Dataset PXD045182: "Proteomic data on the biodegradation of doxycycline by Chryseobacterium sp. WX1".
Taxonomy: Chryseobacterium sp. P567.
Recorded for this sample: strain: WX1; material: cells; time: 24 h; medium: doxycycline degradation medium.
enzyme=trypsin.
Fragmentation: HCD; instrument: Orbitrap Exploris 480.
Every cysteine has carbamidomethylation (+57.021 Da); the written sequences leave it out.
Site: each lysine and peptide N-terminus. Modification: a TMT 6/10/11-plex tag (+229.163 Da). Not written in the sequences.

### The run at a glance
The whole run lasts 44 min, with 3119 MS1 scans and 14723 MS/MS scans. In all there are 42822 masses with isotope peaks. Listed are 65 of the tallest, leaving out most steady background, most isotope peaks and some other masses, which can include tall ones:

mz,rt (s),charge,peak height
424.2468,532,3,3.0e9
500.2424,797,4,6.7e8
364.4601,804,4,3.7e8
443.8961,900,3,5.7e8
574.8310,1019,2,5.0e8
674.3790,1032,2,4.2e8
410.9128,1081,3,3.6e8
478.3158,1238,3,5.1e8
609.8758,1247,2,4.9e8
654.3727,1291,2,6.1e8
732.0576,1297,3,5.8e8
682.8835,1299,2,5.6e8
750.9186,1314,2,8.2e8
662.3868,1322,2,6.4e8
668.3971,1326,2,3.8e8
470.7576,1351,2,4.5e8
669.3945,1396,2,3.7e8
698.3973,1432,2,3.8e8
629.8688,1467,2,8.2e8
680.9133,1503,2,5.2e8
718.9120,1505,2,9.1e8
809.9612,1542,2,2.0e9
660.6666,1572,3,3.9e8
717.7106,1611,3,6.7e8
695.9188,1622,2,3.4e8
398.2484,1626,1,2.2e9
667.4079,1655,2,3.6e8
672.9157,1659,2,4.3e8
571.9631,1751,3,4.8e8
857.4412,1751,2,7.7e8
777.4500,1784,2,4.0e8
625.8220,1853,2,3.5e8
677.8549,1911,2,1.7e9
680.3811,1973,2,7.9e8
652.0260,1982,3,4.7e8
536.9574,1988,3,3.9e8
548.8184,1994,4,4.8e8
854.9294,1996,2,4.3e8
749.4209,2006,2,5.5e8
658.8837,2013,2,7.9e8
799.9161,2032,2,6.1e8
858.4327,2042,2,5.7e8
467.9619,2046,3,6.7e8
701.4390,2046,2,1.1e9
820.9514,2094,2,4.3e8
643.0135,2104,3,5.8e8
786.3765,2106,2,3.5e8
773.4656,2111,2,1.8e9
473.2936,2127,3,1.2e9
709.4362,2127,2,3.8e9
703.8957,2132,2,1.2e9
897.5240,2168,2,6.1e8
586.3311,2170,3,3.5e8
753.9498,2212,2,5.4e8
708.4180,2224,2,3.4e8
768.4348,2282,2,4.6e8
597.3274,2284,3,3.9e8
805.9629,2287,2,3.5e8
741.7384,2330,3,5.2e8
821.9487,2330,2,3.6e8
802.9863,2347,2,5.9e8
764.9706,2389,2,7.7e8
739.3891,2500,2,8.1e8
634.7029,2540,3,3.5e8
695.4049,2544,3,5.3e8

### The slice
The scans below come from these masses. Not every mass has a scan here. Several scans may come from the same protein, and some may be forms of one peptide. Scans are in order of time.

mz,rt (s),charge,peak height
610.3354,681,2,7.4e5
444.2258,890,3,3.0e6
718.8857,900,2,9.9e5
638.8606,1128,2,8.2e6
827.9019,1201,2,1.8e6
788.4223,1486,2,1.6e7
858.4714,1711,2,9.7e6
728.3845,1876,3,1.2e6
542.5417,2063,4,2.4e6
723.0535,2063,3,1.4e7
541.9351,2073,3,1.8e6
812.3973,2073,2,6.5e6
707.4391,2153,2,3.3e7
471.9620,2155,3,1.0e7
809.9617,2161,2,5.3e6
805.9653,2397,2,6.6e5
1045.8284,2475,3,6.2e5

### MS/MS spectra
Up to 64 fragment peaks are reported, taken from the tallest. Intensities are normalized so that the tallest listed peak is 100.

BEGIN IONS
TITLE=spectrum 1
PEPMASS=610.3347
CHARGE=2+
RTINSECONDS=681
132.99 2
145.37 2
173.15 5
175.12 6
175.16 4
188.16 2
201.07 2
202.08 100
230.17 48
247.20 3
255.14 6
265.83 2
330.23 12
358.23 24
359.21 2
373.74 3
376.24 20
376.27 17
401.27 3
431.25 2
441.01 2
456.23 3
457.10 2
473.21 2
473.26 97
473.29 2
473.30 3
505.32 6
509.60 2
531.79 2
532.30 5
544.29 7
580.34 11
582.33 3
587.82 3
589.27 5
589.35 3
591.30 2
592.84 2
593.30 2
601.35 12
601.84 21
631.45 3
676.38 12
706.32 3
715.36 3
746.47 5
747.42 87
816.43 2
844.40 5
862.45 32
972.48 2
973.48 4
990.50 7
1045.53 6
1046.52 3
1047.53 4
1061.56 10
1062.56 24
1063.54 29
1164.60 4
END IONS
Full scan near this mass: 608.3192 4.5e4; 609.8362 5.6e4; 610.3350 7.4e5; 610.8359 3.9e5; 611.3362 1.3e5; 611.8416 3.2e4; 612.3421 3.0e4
Putative peptide: QDAGNEK 50%
Assignments: 376.27 -> y1; 505.32 -> y2; 676.38 -> y4; 747.42 -> y5; 862.45 -> y6; 358.23 -> b1; 473.26 -> b2; 544.29 -> b3; 715.36 -> b5; 844.40 -> b6; 601.35 -> y3-H2O; 456.23 -> b2-NH3; 330.23 -> a1; 230.17 -> cleaved tag

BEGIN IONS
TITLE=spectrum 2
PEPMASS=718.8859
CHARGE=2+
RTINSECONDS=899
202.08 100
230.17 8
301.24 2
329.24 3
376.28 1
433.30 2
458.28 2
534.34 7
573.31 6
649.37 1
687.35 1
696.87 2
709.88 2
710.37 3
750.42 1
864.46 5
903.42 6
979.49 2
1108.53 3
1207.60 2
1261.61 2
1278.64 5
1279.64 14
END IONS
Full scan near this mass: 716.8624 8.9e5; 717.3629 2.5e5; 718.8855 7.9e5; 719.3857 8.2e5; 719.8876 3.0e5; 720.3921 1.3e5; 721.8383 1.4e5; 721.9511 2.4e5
Putative peptide: VEDNTDTGK 99%
Assignments: 376.28 -> y1; 433.30 -> y2; 534.34 -> y3; 649.37 -> y4; 750.42 -> y5; 864.46 -> y6; 979.49 -> y7; 1108.53 -> y8; 329.24 -> b1; 458.28 -> b2; 573.31 -> b3; 687.35 -> b4; 903.42 -> b6; 301.24 -> a1; 709.88 -> p-H2O²⁺; 710.37 -> p-NH3²⁺; 230.17 -> cleaved tag

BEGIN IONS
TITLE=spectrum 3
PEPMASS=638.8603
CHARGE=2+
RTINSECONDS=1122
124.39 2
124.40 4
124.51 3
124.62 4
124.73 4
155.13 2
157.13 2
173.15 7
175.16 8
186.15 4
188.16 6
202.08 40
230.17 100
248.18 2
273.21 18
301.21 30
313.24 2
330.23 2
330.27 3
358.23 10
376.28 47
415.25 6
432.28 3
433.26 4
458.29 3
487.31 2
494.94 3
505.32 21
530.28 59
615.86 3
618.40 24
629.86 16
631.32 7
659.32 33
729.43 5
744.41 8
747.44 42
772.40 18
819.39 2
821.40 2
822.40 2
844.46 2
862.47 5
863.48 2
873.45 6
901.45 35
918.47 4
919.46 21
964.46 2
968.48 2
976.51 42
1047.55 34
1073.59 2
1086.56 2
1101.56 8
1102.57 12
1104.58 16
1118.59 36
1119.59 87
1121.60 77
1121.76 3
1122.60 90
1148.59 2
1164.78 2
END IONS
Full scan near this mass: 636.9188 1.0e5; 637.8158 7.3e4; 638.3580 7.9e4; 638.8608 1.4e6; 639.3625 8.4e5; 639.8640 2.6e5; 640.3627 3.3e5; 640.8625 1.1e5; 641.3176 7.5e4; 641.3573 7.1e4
Putative peptide: AGGDELEK 99%
Assignments: 376.28 -> y1; 505.32 -> y2; 618.40 -> y3; 747.44 -> y4; 862.47 -> y5; 976.51 -> y7; 301.21 -> b1; 358.23 -> b2; 415.25 -> b3; 530.28 -> b4; 659.32 -> b5; 772.40 -> b6; 901.45 -> b7; 487.31 -> y2-H2O; 729.43 -> y4-H2O; 844.46 -> y5-H2O; 273.21 -> a1; 330.23 -> a2; 631.32 -> a5; 744.41 -> a6; 873.45 -> a7; 629.86 -> p-H2O²⁺; 230.17 -> cleaved tag

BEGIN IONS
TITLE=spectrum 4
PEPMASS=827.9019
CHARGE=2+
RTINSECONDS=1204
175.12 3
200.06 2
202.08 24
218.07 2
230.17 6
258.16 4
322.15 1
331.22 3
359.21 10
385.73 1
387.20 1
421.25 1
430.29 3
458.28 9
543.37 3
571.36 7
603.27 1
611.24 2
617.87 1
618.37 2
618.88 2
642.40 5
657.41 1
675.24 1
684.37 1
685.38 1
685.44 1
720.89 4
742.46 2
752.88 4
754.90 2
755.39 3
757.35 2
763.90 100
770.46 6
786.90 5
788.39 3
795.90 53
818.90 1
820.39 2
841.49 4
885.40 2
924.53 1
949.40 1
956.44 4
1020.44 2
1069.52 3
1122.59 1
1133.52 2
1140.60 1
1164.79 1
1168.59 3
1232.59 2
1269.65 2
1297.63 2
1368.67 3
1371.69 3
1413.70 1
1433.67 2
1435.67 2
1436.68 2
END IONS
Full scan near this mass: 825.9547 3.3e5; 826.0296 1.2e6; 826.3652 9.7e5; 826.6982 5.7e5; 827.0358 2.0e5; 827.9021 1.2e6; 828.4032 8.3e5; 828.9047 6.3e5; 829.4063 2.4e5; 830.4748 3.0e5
Putative peptide: EVIAQAM[+15.9949]SEEM[+15.9949]R 99%
Assignments: 175.12 -> y1; 322.15 -> y2; 359.21 -> b1; 458.28 -> b2; 571.36 -> b3; 642.40 -> b4; 770.46 -> b5; 841.49 -> b6; 258.16 -> y2-CH4SO; 387.20 -> y3-CH4SO; 603.27 -> y5-CH4SO; 949.40 -> y8-CH4SO; 1020.44 -> y9-CH4SO; 1133.52 -> y10-CH4SO; 1232.59 -> y11-CH4SO; 924.53 -> b7-CH4SO; 1140.60 -> b9-CH4SO; 1269.65 -> b10-CH4SO; 331.22 -> a1; 430.29 -> a2; 543.37 -> a3; 742.46 -> a5; 795.90 -> p-CH4SO²⁺; 818.90 -> p-H2O²⁺; 230.17 -> cleaved tag

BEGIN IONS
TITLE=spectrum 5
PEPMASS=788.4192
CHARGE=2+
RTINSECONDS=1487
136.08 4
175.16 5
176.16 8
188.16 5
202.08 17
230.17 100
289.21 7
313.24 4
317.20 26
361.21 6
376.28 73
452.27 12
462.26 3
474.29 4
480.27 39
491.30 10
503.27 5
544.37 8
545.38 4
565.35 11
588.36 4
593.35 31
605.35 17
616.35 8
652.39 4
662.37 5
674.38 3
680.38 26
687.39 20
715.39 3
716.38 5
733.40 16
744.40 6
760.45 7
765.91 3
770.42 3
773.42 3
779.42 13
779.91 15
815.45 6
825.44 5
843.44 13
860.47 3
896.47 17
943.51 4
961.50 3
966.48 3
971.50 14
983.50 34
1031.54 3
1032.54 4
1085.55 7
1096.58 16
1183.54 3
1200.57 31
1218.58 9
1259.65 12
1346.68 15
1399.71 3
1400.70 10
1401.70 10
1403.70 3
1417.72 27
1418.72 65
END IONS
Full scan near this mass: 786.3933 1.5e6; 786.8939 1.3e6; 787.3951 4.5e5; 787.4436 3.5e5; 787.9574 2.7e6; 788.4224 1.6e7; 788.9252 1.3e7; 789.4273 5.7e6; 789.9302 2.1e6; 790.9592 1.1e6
Putative peptide: SYISYQNDK 90%
Assignments: 376.28 -> y1; 491.30 -> y2; 605.35 -> y3; 733.40 -> y4; 896.47 -> y5; 983.50 -> y6; 1096.58 -> y7; 1259.65 -> y8; 317.20 -> b1; 480.27 -> b2; 593.35 -> b3; 680.38 -> b4; 843.44 -> b5; 971.50 -> b6; 1085.55 -> b7; 1200.57 -> b8; 715.39 -> y4-H2O; 716.38 -> y4-NH3; 966.48 -> y6-NH3; 462.26 -> b2-H2O; 662.37 -> b4-H2O; 825.44 -> b5-H2O; 1183.54 -> b8-NH3; 289.21 -> a1; 452.27 -> a2; 565.35 -> a3; 652.39 -> a4; 815.45 -> a5; 943.51 -> a6; 779.42 -> p-H2O²⁺; 779.91 -> p-NH3²⁺; 136.08 -> Imm-Y; 230.17 -> cleaved tag

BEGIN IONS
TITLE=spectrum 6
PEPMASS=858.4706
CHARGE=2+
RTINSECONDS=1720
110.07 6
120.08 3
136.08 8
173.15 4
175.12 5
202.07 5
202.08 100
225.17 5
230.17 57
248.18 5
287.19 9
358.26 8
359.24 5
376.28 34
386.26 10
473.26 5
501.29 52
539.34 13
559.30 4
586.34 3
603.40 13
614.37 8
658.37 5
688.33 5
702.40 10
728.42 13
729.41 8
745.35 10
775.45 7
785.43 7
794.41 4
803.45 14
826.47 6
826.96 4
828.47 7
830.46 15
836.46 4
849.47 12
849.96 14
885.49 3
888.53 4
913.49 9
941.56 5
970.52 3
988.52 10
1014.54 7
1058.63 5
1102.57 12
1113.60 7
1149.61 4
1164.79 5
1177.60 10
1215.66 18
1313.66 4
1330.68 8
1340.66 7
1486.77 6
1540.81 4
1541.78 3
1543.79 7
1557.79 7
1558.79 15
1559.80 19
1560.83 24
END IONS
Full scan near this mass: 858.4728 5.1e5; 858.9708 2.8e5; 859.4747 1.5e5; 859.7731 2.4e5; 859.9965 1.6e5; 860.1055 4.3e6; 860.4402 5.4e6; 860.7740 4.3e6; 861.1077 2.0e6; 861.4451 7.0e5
Putative peptide: GVDINGQTYYK 99%
Assignments: 376.28 -> y1; 539.34 -> y2; 702.40 -> y3; 803.45 -> y4; 988.52 -> y6; 1102.57 -> y7; 1215.66 -> y8; 1330.68 -> y9; 287.19 -> b1; 386.26 -> b2; 501.29 -> b3; 614.37 -> b4; 728.42 -> b5; 785.43 -> b6; 913.49 -> b7; 1014.54 -> b8; 1177.60 -> b9; 1340.66 -> b10; 970.52 -> y6-H2O; 1313.66 -> y9-NH3; 358.26 -> a2; 885.49 -> a7; 1149.61 -> a9; 849.47 -> p-H2O²⁺; 849.96 -> p-NH3²⁺; 136.08 -> Imm-Y; 230.17 -> cleaved tag
Looks chimeric with: SQNVAVIGDGGIK/2 at m/z 858.51, with 559.30 -> b3; 603.40 -> y4; 658.37 -> b4; 729.41 -> b5; 775.45 -> y6; 828.47 -> b6; 888.53 -> y7; 941.56 -> b7; 1058.63 -> y9; 1113.60 -> b9

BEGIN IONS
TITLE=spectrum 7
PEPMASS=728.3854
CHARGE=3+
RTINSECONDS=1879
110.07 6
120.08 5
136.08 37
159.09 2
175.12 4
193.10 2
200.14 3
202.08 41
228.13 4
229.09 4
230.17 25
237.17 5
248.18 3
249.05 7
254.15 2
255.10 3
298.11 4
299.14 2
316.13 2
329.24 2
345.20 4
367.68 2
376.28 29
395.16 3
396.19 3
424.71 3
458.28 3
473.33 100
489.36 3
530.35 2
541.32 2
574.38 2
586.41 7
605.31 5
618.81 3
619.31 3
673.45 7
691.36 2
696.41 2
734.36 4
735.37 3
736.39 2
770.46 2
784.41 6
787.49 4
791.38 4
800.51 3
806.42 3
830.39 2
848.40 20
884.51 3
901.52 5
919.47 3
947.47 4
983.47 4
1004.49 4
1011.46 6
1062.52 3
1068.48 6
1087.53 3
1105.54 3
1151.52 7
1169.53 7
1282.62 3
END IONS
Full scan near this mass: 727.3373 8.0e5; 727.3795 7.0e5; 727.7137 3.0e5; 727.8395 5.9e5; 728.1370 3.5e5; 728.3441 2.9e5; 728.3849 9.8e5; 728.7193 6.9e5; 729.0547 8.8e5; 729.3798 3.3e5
Putative peptide: DLM[+15.9949]EGGYGTINNSLPK 99%
Assignments: 376.28 -> y1; 473.33 -> y2; 237.17 -> y2²⁺; 586.41 -> y3; 673.45 -> y4; 787.49 -> y5; 901.52 -> y6; 345.20 -> b1; 458.28 -> b2; 605.31 -> b3; 734.36 -> b4; 791.38 -> b5; 848.40 -> b6; 1011.46 -> b7; 1068.48 -> b8; 1169.53 -> b9; 1282.62 -> b10; 770.46 -> y5-NH3; 884.51 -> y6-NH3; 541.32 -> b3-CH4SO; 784.41 -> b6-CH4SO; 830.39 -> b6-H2O; 947.47 -> b7-CH4SO; 1004.49 -> b8-CH4SO; 1105.54 -> b9-CH4SO; 1151.52 -> b9-H2O; 983.47 -> a7; 200.14 -> internal-IN-CO; 228.13 -> internal-IN; 229.09 -> internal-NN; 298.11 -> internal-NNS-H2O; 316.13 -> internal-NNS; 136.08 -> Imm-Y; 230.17 -> cleaved tag

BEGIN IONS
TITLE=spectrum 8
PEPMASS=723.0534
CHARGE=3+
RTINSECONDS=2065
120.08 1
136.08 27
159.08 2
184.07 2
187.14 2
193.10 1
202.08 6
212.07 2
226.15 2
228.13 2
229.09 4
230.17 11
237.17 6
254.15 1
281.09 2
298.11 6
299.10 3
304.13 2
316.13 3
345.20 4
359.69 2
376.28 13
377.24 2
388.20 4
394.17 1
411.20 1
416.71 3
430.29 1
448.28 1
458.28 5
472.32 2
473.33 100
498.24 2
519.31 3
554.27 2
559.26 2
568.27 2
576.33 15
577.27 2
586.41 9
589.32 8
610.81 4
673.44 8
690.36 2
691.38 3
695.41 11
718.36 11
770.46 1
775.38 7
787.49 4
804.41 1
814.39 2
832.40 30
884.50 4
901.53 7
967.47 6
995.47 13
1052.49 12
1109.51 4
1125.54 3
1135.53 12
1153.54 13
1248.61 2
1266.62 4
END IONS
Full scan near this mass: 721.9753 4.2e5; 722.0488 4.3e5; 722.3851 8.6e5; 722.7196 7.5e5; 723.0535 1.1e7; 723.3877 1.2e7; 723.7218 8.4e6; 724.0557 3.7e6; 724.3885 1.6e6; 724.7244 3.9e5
Relative to scan 7, this peptide measures about 16.00 Da lighter. Recurring here: that scan's b2, y1, y2, y2²⁺, y3, y4, y5 and y6. Moved by the same mass: scan 7's b3 to 589.32, b4 to 718.36, b5 to 775.38, b6 to 832.40, b7 to 995.47.
Putative peptide: DLMEGGYGTINNSLPK 99%
Assignments: 376.28 -> y1; 473.33 -> y2; 237.17 -> y2²⁺; 586.41 -> y3; 673.44 -> y4; 787.49 -> y5; 901.53 -> y6; 345.20 -> b1; 458.28 -> b2; 589.32 -> b3; 718.36 -> b4; 775.38 -> b5; 832.40 -> b6; 995.47 -> b7; 1052.49 -> b8; 1153.54 -> b9; 1266.62 -> b10; 770.46 -> y5-NH3; 884.50 -> y6-NH3; 814.39 -> b6-H2O; 1135.53 -> b9-H2O; 1248.61 -> b10-H2O; 430.29 -> a2; 690.36 -> a4; 804.41 -> a6; 967.47 -> a7; 1125.54 -> a9; 159.08 -> internal-GT; 228.13 -> internal-IN; 229.09 -> internal-NN; 298.11 -> internal-NNS-H2O; 316.13 -> internal-NNS; 136.08 -> Imm-Y; 230.17 -> cleaved tag

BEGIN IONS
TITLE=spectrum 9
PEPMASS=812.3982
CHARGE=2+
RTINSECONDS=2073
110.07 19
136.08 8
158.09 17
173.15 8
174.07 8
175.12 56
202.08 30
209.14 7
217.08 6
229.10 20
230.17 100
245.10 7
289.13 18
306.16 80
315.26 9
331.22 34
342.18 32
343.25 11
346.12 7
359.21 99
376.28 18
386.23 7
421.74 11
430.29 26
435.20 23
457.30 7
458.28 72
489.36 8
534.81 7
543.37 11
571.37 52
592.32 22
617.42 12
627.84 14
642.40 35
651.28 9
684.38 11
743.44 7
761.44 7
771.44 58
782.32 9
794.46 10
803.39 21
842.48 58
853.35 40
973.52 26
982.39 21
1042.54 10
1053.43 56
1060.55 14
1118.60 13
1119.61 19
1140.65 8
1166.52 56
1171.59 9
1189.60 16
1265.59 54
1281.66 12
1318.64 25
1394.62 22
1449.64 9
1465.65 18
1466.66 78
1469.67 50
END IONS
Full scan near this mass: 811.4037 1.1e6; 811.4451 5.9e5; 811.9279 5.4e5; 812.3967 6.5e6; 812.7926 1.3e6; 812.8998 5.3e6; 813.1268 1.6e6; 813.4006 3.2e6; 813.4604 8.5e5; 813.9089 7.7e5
Against scan 4, this peptide measures about 31.01 Da lighter. Shared peaks include that scan's b1, b2, b3, b4 and y1.
Putative peptide: EVIAQ[+0.9840]AMSEEMR 99%
Assignments: 175.12 -> y1; 306.16 -> y2; 435.20 -> y3; 651.28 -> y5; 782.32 -> y6; 853.35 -> y7; 982.39 -> y8; 1053.43 -> y9; 1166.52 -> y10; 1265.59 -> y11; 359.21 -> b1; 458.28 -> b2; 571.37 -> b3; 642.40 -> b4; 771.44 -> b5; 842.48 -> b6; 973.52 -> b7; 1060.55 -> b8; 1189.60 -> b9; 1318.64 -> b10; 158.09 -> y1-NH3; 289.13 -> y2-NH3; 1042.54 -> b8-H2O; 1171.59 -> b9-H2O; 331.22 -> a1; 430.29 -> a2; 543.37 -> a3; 803.39 -> p-H2O²⁺; 217.08 -> internal-SE; 346.12 -> internal-SEE; 230.17 -> cleaved tag

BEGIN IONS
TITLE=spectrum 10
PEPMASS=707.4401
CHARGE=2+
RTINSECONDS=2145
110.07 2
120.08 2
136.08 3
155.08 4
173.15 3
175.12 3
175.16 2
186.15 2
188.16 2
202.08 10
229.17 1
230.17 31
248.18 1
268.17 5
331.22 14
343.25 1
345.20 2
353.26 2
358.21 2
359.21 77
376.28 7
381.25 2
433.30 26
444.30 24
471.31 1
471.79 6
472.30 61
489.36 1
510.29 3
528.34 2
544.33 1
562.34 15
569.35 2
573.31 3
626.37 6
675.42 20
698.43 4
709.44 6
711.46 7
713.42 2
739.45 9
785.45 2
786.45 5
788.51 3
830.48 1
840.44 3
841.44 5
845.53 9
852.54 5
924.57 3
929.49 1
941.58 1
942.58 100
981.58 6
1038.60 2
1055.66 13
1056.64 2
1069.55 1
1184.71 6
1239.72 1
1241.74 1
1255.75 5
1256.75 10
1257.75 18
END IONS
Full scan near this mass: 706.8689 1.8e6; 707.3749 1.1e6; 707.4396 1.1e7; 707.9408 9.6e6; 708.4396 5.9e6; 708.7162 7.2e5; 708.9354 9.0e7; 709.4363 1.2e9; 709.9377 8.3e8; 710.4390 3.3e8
Putative peptide: EIPGILEGK 99%
Assignments: 376.28 -> y1; 433.30 -> y2; 562.34 -> y3; 675.42 -> y4; 788.51 -> y5; 845.53 -> y6; 942.58 -> y7; 471.79 -> y7²⁺; 1055.66 -> y8; 528.34 -> y8²⁺; 359.21 -> b1; 472.30 -> b2; 569.35 -> b3; 626.37 -> b4; 739.45 -> b5; 852.54 -> b6; 981.58 -> b7; 1038.60 -> b8; 544.33 -> y3-H2O; 924.57 -> y7-H2O; 331.22 -> a1; 444.30 -> a2; 711.46 -> a5; 698.43 -> p-H2O²⁺; 155.08 -> internal-PG; 268.17 -> internal-IPG; 381.25 -> internal-IPGI; 510.29 -> internal-PGILE; 230.17 -> cleaved tag

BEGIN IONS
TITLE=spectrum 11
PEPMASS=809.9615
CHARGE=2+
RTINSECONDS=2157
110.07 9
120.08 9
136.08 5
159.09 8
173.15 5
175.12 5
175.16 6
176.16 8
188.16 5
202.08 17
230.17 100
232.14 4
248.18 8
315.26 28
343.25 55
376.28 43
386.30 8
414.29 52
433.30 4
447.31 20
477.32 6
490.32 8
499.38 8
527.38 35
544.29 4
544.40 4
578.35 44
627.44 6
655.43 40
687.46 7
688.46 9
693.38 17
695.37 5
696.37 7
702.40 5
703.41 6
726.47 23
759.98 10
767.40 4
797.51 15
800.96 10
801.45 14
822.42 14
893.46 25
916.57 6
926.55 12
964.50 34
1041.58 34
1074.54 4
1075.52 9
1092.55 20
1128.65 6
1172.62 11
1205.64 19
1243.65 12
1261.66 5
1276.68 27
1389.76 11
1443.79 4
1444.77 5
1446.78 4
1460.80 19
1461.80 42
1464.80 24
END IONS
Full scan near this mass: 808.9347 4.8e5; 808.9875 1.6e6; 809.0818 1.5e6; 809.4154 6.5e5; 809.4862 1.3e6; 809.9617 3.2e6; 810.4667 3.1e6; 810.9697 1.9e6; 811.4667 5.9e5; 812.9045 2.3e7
Putative peptide: LAIQAAEDMAK 50%; alternatively LALQAAEDMAK 50%
Assignments for the first candidate: 376.28 -> y1; 447.31 -> y2; 578.35 -> y3; 693.38 -> y4; 822.42 -> y5; 893.46 -> y6; 964.50 -> y7; 1092.55 -> y8; 1205.64 -> y9; 1276.68 -> y10; 343.25 -> b1; 414.29 -> b2; 527.38 -> b3; 655.43 -> b4; 726.47 -> b5; 797.51 -> b6; 926.55 -> b7; 1041.58 -> b8; 1172.62 -> b9; 1243.65 -> b10; 1074.54 -> y8-H2O; 1075.52 -> y8-NH3; 315.26 -> a1; 386.30 -> a2; 499.38 -> a3; 627.44 -> a4; 800.96 -> p-H2O²⁺; 801.45 -> p-NH3²⁺; 230.17 -> cleaved tag

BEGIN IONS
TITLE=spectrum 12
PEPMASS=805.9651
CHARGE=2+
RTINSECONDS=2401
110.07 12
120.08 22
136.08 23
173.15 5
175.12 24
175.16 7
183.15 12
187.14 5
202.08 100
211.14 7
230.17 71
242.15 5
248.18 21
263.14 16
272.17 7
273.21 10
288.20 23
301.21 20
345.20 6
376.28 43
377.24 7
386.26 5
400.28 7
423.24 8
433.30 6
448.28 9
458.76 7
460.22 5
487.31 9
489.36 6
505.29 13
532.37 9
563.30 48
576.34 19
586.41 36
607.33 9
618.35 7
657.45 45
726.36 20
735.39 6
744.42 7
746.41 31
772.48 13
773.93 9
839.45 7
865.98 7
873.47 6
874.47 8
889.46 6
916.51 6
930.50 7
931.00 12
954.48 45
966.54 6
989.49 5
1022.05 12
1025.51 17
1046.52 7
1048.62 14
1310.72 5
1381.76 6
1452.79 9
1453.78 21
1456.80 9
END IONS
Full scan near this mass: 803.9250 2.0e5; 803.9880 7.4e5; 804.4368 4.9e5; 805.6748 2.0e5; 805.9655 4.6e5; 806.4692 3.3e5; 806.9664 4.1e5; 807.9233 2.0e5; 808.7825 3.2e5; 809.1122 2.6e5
Putative peptide: AFDYLDAPIK 99%
Assignments: 376.28 -> y1; 489.36 -> y2; 586.41 -> y3; 657.45 -> y4; 772.48 -> y5; 1048.62 -> y7; 1310.72 -> y9; 301.21 -> b1; 448.28 -> b2; 563.30 -> b3; 726.36 -> b4; 839.45 -> b5; 954.48 -> b6; 1025.51 -> b7; 273.21 -> a1; 120.08 -> Imm-F; 136.08 -> Imm-Y; 230.17 -> cleaved tag

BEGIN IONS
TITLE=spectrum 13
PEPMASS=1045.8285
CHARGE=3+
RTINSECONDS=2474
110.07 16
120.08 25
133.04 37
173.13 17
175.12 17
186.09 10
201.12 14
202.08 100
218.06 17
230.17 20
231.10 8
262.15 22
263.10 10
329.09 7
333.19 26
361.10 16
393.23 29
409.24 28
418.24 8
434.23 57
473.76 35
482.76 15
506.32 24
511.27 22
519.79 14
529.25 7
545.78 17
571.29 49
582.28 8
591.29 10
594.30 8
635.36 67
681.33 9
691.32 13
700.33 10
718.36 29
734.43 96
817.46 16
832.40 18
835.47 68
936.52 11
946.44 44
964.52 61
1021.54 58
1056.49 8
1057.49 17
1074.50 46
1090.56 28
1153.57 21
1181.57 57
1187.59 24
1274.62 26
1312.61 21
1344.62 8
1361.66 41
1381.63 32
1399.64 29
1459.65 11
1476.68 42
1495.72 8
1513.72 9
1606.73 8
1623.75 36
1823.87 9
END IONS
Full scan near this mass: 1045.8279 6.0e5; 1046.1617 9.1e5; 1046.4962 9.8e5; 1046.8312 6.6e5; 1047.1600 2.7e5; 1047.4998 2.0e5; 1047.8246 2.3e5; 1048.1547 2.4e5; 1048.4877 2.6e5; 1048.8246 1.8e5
Putative peptide: YIEVTEGCMSLFDSSLQNNFHTASR 99%
Assignments: 175.12 -> y1; 262.15 -> y2; 333.19 -> y3; 434.23 -> y4; 571.29 -> y5; 718.36 -> y6; 832.40 -> y7; 1074.50 -> y9; 1187.59 -> y10; 594.30 -> y10²⁺; 1274.62 -> y11; 1361.66 -> y12; 681.33 -> y12²⁺; 1476.68 -> y13; 1623.75 -> y14; 1823.87 -> y16; 393.23 -> b1; 506.32 -> b2; 635.36 -> b3; 734.43 -> b4; 835.47 -> b5; 964.52 -> b6; 1021.54 -> b7; 1181.57 -> b8; 1312.61 -> b9; 1399.64 -> b10; 1056.49 -> y9-H2O; 1057.49 -> y9-NH3; 529.25 -> y9-NH3²⁺; 1344.62 -> y12-NH3; 1459.65 -> y13-NH3; 1606.73 -> y14-NH3; 817.46 -> b5-H2O; 1381.63 -> b10-H2O; 936.52 -> a6; 1153.57 -> a8; 173.13 -> internal-VT-CO; 201.12 -> internal-VT; 218.06 -> internal-GC; 231.10 -> internal-TE; 263.10 -> internal-FD; 110.07 -> Imm-H; 120.08 -> Imm-F; 133.04 -> Imm-C(cam); 230.17 -> cleaved tag

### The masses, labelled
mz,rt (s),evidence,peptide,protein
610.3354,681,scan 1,QDAGNEK (uncertain),"hppA, if the peptide is right"
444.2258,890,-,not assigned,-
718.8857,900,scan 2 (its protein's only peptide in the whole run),VEDNTDTGK,AAA family ATPase (A0A0N0ZUK8) (rests on one peptide)
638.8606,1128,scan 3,AGGDELEK,Alpha-amylase (A0A411DHQ8)
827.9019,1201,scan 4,EVIAQAM[+15.9949]SEEM[+15.9949]R,Pyruvate dehydrogenase complex E1 component subunit beta (A0A411DJY8)
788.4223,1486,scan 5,SYISYQNDK,Carboxypeptidase regulatory-like domain-containing protein (A0AAD0YV58)
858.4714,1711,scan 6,GVDINGQTYYK,hppA
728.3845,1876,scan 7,DLM[+15.9949]EGGYGTINNSLPK,Carboxypeptidase regulatory-like domain-containing protein (A0AAD0YV58)
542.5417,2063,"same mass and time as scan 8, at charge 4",DLMEGGYGTINNSLPK,Carboxypeptidase regulatory-like domain-containing protein (A0AAD0YV58)
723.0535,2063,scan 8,DLMEGGYGTINNSLPK,Carboxypeptidase regulatory-like domain-containing protein (A0AAD0YV58)
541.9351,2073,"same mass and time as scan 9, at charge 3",EVIAQ[+0.9840]AMSEEMR,Pyruvate dehydrogenase complex E1 component subunit beta (A0A411DJY8)
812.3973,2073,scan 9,EVIAQ[+0.9840]AMSEEMR,Pyruvate dehydrogenase complex E1 component subunit beta (A0A411DJY8)
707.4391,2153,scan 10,EIPGILEGK,hppA
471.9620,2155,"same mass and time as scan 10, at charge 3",EIPGILEGK,hppA
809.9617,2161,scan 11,LAIQAAEDMAK (I or L uncertain),Pyruvate dehydrogenase complex E1 component subunit beta (A0A411DJY8)
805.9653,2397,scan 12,AFDYLDAPIK,Pyruvate dehydrogenase complex E1 component subunit beta (A0A411DJY8)
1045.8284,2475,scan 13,YIEVTEGCMSLFDSSLQNNFHTASR,Alpha-amylase (A0A411DHQ8)

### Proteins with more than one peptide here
- Scans 3 and 13: 2 peptides of Alpha-amylase (EU348_01395, A0A411DHQ8, Chryseobacterium indologenes). These scans cover residues 106-113 and 275-299 of its 490 residues.
- Scans 4, 9, 11 and 12: 3 peptides of Pyruvate dehydrogenase complex E1 component subunit beta (EU348_05510, A0A411DJY8, Chryseobacterium indologenes). These scans cover residues 8-19, 215-225 and 280-289 of its 326 residues.
- Scans 5, 7 and 8: 2 peptides of Carboxypeptidase regulatory-like domain-containing protein (EG352_14745, A0AAD0YV58, Chryseobacterium indologenes). These scans cover residues 173-188 and 450-458 of its 903 residues.
- Scans 6 and 10: 2 peptides of Putative K(+)-stimulated pyrophosphate-energized sodium pump (hppA, A0AAJ1VLK6, Chryseobacterium gambrini). These scans cover residues 559-567 and 645-655 of its 908 residues. Scan 1 may belong here too.